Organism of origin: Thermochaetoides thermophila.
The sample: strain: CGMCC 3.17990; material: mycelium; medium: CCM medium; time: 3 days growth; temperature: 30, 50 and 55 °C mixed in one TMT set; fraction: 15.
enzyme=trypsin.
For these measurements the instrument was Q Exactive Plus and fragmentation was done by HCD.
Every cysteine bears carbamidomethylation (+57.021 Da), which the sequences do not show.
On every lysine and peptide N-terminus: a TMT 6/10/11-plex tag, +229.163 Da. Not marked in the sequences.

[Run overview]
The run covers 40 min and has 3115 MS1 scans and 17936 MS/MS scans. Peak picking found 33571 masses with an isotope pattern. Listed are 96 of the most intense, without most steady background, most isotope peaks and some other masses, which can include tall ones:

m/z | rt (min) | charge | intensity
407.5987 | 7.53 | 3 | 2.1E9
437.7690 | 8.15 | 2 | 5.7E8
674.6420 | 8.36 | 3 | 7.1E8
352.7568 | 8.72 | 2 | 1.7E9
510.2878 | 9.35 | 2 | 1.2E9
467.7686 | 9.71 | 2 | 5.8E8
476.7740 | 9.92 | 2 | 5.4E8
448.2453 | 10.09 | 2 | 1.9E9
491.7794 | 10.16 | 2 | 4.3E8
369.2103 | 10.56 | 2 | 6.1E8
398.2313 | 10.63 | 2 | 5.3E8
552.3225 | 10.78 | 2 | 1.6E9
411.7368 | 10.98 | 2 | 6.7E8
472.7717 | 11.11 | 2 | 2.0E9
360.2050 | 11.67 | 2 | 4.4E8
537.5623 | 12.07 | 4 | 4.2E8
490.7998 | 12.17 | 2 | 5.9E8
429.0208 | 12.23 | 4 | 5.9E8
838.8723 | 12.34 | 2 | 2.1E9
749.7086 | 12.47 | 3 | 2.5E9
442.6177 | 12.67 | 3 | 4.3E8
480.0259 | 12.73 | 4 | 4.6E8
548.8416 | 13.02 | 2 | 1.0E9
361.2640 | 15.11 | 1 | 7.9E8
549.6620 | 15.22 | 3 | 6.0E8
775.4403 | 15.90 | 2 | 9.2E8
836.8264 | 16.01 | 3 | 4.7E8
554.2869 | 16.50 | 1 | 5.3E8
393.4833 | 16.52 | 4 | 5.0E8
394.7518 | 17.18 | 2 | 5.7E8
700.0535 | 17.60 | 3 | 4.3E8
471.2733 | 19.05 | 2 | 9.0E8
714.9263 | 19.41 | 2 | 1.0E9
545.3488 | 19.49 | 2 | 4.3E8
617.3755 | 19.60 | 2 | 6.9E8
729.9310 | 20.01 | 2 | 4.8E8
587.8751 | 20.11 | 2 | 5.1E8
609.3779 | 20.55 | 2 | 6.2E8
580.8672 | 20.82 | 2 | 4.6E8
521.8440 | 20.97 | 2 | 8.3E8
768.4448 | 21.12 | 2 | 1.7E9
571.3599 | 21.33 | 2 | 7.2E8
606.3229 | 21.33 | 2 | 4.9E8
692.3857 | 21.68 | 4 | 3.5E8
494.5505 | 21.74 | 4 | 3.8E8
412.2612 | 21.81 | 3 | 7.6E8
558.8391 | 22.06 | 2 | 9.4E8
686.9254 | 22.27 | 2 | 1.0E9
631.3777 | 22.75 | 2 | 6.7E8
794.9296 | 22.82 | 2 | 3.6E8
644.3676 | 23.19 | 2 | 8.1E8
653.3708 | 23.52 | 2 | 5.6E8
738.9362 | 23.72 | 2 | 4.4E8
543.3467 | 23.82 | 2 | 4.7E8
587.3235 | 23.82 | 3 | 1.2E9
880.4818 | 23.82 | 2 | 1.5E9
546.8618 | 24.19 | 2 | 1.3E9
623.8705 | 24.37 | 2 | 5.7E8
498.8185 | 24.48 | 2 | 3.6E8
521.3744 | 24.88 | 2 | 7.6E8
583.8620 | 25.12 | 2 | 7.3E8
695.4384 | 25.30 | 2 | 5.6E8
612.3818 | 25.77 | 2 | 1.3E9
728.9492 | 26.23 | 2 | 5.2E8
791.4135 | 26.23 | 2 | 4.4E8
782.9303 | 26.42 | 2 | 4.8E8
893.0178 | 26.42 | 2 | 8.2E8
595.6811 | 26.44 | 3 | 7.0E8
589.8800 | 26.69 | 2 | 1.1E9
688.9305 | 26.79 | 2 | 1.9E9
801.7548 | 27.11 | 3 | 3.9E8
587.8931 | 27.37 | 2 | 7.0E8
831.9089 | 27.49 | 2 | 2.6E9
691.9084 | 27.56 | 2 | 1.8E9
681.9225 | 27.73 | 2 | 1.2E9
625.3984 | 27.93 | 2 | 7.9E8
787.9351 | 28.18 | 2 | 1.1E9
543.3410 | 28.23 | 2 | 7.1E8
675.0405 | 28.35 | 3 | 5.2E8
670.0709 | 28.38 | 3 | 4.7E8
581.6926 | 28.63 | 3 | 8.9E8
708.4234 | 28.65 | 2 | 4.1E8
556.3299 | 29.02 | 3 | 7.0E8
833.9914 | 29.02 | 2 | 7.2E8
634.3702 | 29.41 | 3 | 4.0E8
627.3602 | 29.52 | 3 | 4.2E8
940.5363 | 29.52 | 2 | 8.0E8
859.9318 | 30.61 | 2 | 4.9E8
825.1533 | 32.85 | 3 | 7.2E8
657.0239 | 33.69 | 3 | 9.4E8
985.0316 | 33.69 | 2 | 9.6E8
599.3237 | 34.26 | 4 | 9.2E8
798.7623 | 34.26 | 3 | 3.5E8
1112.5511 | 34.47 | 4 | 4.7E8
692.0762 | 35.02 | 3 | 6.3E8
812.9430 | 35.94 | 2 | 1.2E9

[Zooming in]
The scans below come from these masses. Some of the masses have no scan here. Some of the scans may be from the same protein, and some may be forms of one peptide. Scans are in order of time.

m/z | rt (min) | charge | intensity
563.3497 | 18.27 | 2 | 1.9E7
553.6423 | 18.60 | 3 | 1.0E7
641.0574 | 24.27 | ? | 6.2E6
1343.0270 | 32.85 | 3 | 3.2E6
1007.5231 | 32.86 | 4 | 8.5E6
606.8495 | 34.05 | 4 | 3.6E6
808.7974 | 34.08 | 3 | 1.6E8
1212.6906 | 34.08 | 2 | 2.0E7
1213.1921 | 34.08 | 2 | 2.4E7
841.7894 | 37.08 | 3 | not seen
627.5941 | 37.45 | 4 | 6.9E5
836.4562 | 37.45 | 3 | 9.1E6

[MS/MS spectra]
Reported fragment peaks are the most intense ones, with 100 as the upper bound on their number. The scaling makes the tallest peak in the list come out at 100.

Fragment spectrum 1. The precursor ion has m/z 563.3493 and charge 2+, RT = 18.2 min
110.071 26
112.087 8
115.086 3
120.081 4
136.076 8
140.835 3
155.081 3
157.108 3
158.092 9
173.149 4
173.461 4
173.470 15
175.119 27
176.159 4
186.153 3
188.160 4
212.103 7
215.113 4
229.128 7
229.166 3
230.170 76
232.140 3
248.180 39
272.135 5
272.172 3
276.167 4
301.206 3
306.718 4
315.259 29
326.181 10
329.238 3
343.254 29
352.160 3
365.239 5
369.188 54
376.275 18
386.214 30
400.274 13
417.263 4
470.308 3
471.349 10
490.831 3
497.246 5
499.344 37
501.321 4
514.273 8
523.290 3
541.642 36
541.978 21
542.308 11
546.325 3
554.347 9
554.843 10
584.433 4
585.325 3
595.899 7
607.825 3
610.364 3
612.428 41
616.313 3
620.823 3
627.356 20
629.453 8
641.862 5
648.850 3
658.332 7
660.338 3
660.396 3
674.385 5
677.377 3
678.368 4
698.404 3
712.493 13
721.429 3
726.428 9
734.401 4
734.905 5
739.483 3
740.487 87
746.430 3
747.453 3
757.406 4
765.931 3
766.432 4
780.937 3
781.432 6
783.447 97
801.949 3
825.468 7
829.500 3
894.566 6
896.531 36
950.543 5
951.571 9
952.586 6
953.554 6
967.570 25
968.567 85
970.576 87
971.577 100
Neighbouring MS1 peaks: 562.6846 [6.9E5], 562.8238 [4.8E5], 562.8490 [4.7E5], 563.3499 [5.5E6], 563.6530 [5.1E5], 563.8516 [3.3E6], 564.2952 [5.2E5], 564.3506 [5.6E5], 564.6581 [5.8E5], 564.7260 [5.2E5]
ID: IGVLQPGGR [near certain, 99%]
From: Putative phosphatidylinositol transporter protein (CTHT_0017550, G0S2K5, Chaetomium thermophilum)
Fragment ions:
783.447	y8
740.487	b5
230.170	tag ion
369.188	y4-17
612.428	b4
499.344	b3
386.214	y4
343.254	b1
315.259	a1
175.119	y1
627.356	y6
400.274	b2
712.493	a5
471.349	a3
158.092	y1-17
726.428	y7
554.347	precursor-18(2+)
112.087	Imm-R-17
514.273	y5
212.103	int(PGG)
894.566	b7
272.135	y3-17
497.246	y5-17
215.113	y2-17
584.433	a4
232.140	y2
157.108	y1-18

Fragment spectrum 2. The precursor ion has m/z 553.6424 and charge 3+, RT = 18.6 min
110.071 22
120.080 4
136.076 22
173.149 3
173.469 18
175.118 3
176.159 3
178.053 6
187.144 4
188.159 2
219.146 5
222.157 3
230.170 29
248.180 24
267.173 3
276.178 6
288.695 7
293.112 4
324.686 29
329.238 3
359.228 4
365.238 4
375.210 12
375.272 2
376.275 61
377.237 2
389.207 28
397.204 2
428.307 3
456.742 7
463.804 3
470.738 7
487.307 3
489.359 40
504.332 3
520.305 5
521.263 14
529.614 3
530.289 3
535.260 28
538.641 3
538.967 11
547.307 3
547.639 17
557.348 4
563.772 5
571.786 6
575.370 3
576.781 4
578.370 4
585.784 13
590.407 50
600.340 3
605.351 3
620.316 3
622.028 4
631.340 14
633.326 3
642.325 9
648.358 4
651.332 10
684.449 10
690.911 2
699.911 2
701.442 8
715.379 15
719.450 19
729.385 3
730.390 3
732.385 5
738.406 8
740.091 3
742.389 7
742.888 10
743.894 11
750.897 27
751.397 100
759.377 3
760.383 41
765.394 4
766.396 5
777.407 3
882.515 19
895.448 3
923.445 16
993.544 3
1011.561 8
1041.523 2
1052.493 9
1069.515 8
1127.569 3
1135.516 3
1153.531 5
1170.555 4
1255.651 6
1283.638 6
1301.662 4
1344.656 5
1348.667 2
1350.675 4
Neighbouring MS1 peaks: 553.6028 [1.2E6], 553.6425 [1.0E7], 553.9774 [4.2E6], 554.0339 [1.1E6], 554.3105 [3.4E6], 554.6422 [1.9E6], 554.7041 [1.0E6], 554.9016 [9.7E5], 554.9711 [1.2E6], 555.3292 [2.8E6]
ID: FRDEYETLK [near certain, 99%]
From: Uncharacterized protein (CTHT_0054750, G0SBT8, Chaetomium thermophilum)
Fragment ions:
376.275	y1
590.407	y3
760.383	b4-17
489.359	y2
230.170	tag ion
324.686	b3(2+)
389.207	b4(2+)
535.260	b6(2+)
136.076	Imm-Y
719.450	y4
882.515	y5
547.639	precursor-18(3+)
923.445	b5-17
631.340	b3-17
585.784	b7(2+)
642.325	b8(2+)
1052.493	b6-17
1069.515	b6
1011.561	y6
701.442	y4-18
470.738	b5(2+)
1255.651	a8
1283.638	b8
1153.531	b7-17
293.112	int(EY)
120.080	Imm-F
648.358	b3
1170.555	b7
576.781	b7-18(2+)
777.407	b4
993.544	y6-18
267.173	b2(2+)
633.326	b8-18(2+)
1041.523	a6
377.237	b1

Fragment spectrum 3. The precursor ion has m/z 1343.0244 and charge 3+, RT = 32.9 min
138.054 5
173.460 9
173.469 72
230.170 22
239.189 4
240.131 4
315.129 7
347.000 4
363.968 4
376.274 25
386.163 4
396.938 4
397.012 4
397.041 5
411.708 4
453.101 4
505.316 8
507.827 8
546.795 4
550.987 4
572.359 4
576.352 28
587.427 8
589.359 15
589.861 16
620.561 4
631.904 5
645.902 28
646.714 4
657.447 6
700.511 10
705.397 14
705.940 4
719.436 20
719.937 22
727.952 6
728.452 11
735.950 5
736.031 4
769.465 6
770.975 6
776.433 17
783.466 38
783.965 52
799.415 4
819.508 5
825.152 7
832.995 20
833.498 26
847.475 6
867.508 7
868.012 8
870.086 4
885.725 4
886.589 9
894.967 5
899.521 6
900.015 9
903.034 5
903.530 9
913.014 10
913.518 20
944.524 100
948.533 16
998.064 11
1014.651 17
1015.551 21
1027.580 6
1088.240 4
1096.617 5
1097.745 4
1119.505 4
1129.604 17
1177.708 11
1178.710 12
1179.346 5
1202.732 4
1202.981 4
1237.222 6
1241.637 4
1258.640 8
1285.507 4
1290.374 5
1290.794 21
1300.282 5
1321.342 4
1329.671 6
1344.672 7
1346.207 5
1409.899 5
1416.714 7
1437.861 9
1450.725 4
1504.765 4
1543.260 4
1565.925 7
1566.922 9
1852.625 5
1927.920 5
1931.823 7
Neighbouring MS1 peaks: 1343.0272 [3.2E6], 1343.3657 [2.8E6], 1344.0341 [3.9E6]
ID: KLWQYIFQVCAVGQEQSSSAENAPAAEAEK [near certain, 99%]
From: Putative phosphatidylinositol transporter protein (CTHT_0017550, G0S2K5, Chaetomium thermophilum)
Fragment ions:
944.524	y7
783.965	b8(2+) 13C
783.466	b8(2+)
576.352	y3
645.902	b6(2+)
833.498	b9(2+) 13C
376.274	y1
719.937	b7(2+) 13C
230.170	tag ion
1015.551	y8
1290.794	b6
913.518	b10(2+) 13C
719.436	b7(2+)
832.995	b9(2+)
1129.604	y9
1014.651	b4
776.433	y5
589.861	b5(2+) 13C
948.533	b11(2+)
589.359	b5(2+)
705.397	y4
1178.710	b5 13C
1177.708	b5
998.064	b12(2+)
913.014	b10(2+)
700.511	b2
886.589	b3
1437.861	b7
1566.922	b8 13C
505.316	y2
1258.640	y10
507.827	b4(2+)
587.427	b1
1565.925	b8
315.129	int(GQE)
1416.714	y12
847.475	y6
1329.671	y11
386.163	int(QEQ)
240.131	int(APA)

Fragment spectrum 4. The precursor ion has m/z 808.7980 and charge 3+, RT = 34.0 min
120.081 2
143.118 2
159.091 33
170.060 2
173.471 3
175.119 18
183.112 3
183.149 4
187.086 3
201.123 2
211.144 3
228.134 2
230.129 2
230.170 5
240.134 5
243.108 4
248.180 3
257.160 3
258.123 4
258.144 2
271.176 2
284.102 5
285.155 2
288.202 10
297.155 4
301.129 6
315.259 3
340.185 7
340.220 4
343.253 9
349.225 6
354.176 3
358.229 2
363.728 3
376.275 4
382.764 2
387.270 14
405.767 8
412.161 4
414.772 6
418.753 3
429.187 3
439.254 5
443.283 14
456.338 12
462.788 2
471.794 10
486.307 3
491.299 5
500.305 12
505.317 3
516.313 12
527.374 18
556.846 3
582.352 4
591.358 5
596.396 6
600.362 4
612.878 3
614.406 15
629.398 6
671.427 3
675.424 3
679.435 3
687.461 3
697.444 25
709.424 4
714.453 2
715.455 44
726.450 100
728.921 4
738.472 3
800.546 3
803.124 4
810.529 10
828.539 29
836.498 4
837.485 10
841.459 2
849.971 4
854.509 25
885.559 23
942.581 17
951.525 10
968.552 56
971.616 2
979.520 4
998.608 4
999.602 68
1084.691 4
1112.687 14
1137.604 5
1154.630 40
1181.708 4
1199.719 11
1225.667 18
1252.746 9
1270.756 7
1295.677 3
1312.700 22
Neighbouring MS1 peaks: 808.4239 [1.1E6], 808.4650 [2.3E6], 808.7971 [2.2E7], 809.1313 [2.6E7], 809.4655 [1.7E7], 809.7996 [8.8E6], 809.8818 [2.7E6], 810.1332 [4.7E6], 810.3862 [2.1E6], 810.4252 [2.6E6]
ID: ILASTLGGGLSAWNQPIEVIR [near certain, 99%]
From: Putative mitochondrial carrier protein (CTHT_0008520, G0S028, Chaetomium thermophilum)
Fragment ions:
726.450	y6
999.602	b9
968.552	y8
715.455	b5
1154.630	y9
159.091	Imm-W
828.539	b6
854.509	y7
697.444	b5-18
885.559	b7
1312.700	y11
527.374	b3
1225.667	y10
175.119	y1
942.581	b8
614.406	b4
387.270	y3
1112.687	b10
516.313	y4
456.338	b2
1199.719	b11
810.529	b6-18
288.202	y2
837.485	y7-17
951.525	y8-17
343.253	b1
1252.746	b12-18
1270.756	b12
340.185	int(PIE)
301.129	int(WN)
596.396	b4-18
629.398	y5
439.254	int(PIEV)
240.134	int(GLS-18)
1137.604	y9-17
230.170	tag ion
1181.708	b11-18
803.124	precursor-17(3+)
709.424	y6-17
243.108	int(NQ)
258.123	int(AW)
836.498	y7-18
1084.691	a10
183.149	int(PI-28)
429.187	int(WNQ)
1295.677	y11-17
687.461	a5
418.753	y7-18(2+)
183.112	int(LS-18)
315.259	a1
363.728	y6(2+)
211.144	int(PI)
800.546	a6
258.144	int(GLS)
230.129	int(AW-28)
228.134	int(LGG)
271.176	y2-17
285.155	int(LGGG)
201.123	int(LS)

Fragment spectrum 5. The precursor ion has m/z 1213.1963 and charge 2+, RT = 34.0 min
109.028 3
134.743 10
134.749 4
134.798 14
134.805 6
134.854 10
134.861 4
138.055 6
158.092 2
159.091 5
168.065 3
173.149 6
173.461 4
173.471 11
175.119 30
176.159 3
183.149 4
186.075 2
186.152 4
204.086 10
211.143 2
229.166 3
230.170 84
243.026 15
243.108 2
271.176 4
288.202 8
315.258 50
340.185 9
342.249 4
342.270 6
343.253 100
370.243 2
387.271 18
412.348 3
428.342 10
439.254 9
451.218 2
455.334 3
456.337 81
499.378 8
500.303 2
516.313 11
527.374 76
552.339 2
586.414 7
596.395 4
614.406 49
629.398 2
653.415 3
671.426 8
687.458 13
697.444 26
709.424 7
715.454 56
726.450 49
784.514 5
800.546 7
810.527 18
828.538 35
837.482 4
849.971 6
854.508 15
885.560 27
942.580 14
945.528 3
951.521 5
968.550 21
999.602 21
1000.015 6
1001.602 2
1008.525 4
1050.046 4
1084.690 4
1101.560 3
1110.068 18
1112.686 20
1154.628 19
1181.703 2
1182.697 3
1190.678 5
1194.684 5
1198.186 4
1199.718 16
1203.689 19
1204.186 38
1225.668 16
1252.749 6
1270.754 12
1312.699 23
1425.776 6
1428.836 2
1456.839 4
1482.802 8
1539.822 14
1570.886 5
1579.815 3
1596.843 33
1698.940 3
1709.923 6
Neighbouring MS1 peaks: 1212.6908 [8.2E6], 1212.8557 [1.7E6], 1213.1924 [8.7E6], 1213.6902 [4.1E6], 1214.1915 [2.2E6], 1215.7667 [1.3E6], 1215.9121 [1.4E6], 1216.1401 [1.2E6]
ID: ILASTLGGGLSAWNQPIEVIR with an M+1 precursor [near certain, 99%]
From: Putative mitochondrial carrier protein (CTHT_0008520, G0S028, Chaetomium thermophilum)
Fragment ions:
343.253	b1
230.170	tag ion
456.337	b2
527.374	b3
715.454	b5
315.258	a1
726.450	y6
614.406	b4
1204.186	precursor-17(2+)
828.538	b6
1596.843	y15
175.119	y1
885.560	b7
697.444	b5-18
1312.699	y11
999.602	b9
968.550	y8
1112.686	b10
1154.628	y9
1203.689	precursor-18(2+)
387.271	y3
810.527	b6-18
1199.718	b11
1225.668	y10
854.508	y7
942.580	b8
1539.822	y14
687.458	a5
1270.754	b12
516.313	y4
428.342	a2
439.254	int(PIEV)
340.185	int(PIE)
1482.802	y13
499.378	a3
288.202	y2
800.546	a6
586.414	a4
709.424	y6-17
1252.749	b12-18
1425.776	y12
1709.923	y16
1570.886	b14
951.521	y8-17
159.091	Imm-W
1456.839	b13
1084.690	a10
596.395	b4-18
183.149	int(PI-28)
837.482	y7-17
271.176	y2-17
1698.940	b15
1579.815	y15-17
1182.697	b11-18 13C
629.398	y5
1181.703	b11-18
243.108	int(NQ)
1428.836	a13
552.339	int(PIEVI)
211.143	int(PI)
370.243	y3-17
158.092	y1-17

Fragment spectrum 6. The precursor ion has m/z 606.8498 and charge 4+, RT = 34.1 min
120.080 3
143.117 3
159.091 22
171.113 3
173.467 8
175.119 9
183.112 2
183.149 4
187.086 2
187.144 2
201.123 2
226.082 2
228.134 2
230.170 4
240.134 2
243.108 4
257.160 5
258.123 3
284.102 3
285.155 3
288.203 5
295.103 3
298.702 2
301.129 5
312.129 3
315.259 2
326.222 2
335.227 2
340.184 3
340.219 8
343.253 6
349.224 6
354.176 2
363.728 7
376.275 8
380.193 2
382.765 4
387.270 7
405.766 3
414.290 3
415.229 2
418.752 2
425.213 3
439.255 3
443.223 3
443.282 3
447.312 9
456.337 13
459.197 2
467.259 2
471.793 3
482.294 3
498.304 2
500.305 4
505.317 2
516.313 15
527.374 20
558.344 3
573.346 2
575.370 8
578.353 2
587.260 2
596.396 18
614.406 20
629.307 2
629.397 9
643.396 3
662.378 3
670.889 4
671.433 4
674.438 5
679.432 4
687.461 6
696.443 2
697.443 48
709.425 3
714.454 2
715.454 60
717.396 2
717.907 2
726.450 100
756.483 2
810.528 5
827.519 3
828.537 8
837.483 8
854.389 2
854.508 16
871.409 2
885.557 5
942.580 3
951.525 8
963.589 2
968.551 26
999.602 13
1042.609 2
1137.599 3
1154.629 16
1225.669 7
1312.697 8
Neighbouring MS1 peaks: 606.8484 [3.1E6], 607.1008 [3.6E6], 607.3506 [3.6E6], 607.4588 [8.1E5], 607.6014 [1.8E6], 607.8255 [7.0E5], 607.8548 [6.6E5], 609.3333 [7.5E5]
The same neutral mass as scan 4, at another charge and at about the same time. The peaks in common include that scan's y5, y6, y6(2+), y7, y8, y9, y10 and y11.
ID: ILASTLGGGLSAWNQPIEVIR [near certain, 99%]
From: Putative mitochondrial carrier protein (CTHT_0008520, G0S028, Chaetomium thermophilum)
Fragment ions:
726.450	y6
715.454	b5
697.443	b5-18
968.551	y8
159.091	Imm-W
614.406	b4
527.374	b3
596.396	b4-18
854.508	y7
1154.629	y9
516.313	y4
456.337	b2
999.602	b9
629.397	y5
175.119	y1
828.537	b6
837.483	y7-17
1312.697	y11
951.525	y8-17
363.728	y6(2+)
387.270	y3
1225.669	y10
687.461	a5
343.253	b1
301.129	int(WN)
885.557	b7
288.203	y2
810.528	b6-18
243.108	int(NQ)
230.170	tag ion
942.580	b8
143.117	int(LG-28)
709.425	y6-17
439.255	int(PIEV)
285.155	int(LGGG)
258.123	int(AW)
340.184	int(PIE)
171.113	int(LG)
1137.599	y9-17
418.752	y7-18(2+)
228.134	int(LGG)
498.304	y4-18
315.259	a1
459.197	int(SAWN)
183.112	int(LS-18)
201.123	int(LS)

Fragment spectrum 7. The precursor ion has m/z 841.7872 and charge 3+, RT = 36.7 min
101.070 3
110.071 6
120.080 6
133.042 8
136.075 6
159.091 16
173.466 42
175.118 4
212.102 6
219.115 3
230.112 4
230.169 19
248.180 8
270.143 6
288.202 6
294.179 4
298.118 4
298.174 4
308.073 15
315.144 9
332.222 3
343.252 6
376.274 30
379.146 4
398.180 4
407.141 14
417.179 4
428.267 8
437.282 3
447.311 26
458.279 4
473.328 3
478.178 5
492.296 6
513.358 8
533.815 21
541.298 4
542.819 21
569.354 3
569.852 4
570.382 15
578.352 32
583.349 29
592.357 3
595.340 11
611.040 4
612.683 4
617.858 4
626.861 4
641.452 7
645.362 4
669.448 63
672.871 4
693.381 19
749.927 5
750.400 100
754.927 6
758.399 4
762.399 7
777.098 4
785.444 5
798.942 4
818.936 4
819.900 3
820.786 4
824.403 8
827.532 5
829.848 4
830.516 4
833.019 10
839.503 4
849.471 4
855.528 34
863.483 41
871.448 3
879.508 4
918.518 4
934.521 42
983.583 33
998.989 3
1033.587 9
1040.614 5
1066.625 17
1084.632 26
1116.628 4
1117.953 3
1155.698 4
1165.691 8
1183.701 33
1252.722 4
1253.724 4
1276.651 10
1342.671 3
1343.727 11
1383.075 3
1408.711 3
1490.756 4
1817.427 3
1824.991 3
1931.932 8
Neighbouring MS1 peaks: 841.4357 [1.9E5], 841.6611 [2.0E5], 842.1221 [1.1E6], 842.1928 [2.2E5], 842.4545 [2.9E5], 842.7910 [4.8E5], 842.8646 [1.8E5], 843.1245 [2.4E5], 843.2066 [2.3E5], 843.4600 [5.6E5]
ID: IGLGVWQTVCM[Oxidation]VALGDMAK [near certain, 99%]
From: Putative mitochondrial carrier protein (CTHT_0008520, G0S028, Chaetomium thermophilum)
Fragment ions:
750.400	y5
669.448	b5
934.521	y7
863.483	y6
855.528	b6
1183.701	b9
983.583	b7
578.352	y3
376.274	y1
447.311	y2
1084.632	b8
693.381	y4
230.169	tag ion
1066.625	b8-18
159.091	Imm-W
308.073	int(CM[Oxidation])
570.382	b4
407.141	int(VCM[Oxidation])
1343.727	b10
1276.651	y10-64
1033.587	y8
315.144	int(WQ)
513.358	b3
1165.691	b9-18
133.042	Imm-C(cam)
641.452	a5
212.102	int(QT-18)
343.252	b1
827.532	a6
478.178	int(CM[Oxidation]VA)
1116.628	y9-64
1155.698	a9
230.112	int(QT)
417.179	int(LGDM)
1490.756	b11
101.070	Imm-Q

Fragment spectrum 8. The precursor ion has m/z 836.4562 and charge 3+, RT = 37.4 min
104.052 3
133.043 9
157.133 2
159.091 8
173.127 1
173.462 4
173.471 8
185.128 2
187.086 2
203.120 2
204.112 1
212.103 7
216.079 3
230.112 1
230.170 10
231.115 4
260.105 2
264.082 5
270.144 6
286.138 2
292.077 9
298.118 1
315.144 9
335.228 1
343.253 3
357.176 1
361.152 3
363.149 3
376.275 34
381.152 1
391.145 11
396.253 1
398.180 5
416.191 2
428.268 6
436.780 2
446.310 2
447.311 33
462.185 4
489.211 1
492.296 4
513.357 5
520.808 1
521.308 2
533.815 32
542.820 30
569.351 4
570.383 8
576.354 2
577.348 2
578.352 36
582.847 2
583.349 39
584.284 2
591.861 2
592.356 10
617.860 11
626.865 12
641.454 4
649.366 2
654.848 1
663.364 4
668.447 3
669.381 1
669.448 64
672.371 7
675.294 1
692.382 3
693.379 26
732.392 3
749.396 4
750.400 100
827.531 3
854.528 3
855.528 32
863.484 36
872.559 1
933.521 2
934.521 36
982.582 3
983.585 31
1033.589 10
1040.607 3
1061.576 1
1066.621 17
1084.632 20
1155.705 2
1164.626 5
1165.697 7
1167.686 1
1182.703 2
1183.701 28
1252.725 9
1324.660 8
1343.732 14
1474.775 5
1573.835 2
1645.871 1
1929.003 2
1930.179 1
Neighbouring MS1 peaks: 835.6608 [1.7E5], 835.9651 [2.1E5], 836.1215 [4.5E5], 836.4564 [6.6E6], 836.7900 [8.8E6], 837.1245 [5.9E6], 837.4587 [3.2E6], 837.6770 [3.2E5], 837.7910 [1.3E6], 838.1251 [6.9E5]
Against scan 7, this peptide measures about 15.99 Da lighter. Recurring here: scan 7's y1, y2, y3, y4, y5, y6, y7 and y8. Shifted by that mass: that scan's b11 to 1474.775.
ID: IGLGVWQTVCMVALGDMAK [near certain, 99%]
From: Putative mitochondrial carrier protein (CTHT_0008520, G0S028, Chaetomium thermophilum)
Fragment ions:
750.400	y5
669.448	b5
578.352	y3
934.521	y7
863.484	y6
376.275	y1
447.311	y2
855.528	b6
983.585	b7
1183.701	b9
693.379	y4
1084.632	b8
1066.621	b8-18
1343.732	b10
391.145	int(VCM)
230.170	tag ion
1033.589	y8
133.043	Imm-C(cam)
292.077	int(CM)
315.144	int(WQ)
1324.660	y10
159.091	Imm-W
570.383	b4
212.103	int(QT-18)
1165.697	b9-18
398.180	int(WQT-18)
1474.775	b11
1164.626	y9
513.357	b3
264.082	int(CM-28)
231.115	int(MV)
462.185	int(CMVA)
641.454	a5
361.152	int(TVC)
732.392	y5-18
104.052	Imm-M
827.531	a6
343.253	b1
260.105	int(VC)
1155.705	a9
286.138	int(LGD)
185.128	int(AL)
203.120	int(MV-28)
1573.835	b12
416.191	int(WQT)
157.133	int(AL-28)
230.112	int(QT)
357.176	int(ALGD)
489.211	int(QTVC)

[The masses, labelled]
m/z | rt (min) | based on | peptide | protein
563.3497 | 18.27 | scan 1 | IGVLQPGGR | Putative phosphatidylinositol transporter protein (G0S2K5)
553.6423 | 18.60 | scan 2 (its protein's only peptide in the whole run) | FRDEYETLK | Uncharacterized protein (G0SBT8) (rests on one peptide)
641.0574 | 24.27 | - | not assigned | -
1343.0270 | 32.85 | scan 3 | KLWQYIFQVCAVGQEQSSSAENAPAAEAEK | Putative phosphatidylinositol transporter protein (G0S2K5)
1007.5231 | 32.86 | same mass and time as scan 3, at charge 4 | KLWQYIFQVCAVGQEQSSSAENAPAAEAEK | Putative phosphatidylinositol transporter protein (G0S2K5)
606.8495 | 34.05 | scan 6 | ILASTLGGGLSAWNQPIEVIR | Putative mitochondrial carrier protein (G0S028)
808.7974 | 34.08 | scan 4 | ILASTLGGGLSAWNQPIEVIR | Putative mitochondrial carrier protein (G0S028)
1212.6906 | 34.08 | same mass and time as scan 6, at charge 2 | ILASTLGGGLSAWNQPIEVIR | Putative mitochondrial carrier protein (G0S028)
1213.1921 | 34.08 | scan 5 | ILASTLGGGLSAWNQPIEVIR with an M+1 precursor | Putative mitochondrial carrier protein (G0S028)
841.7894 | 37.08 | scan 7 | IGLGVWQTVCM[Oxidation]VALGDMAK | Putative mitochondrial carrier protein (G0S028)
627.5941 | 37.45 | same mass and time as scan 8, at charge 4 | IGLGVWQTVCMVALGDMAK | Putative mitochondrial carrier protein (G0S028)
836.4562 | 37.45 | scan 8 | IGLGVWQTVCMVALGDMAK | Putative mitochondrial carrier protein (G0S028)

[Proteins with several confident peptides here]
- Scans 1 and 3: 2 peptides of Putative phosphatidylinositol transporter protein (CTHT_0017550, G0S2K5, Chaetomium thermophilum). These scans cover residues 23-52 and 442-450 of its 494 residues.
- Scans 4, 5, 6, 7 and 8: 2 peptides of Putative mitochondrial carrier protein (CTHT_0008520, G0S028, Chaetomium thermophilum). These scans cover residues 220-240 and 282-300 of its 315 residues.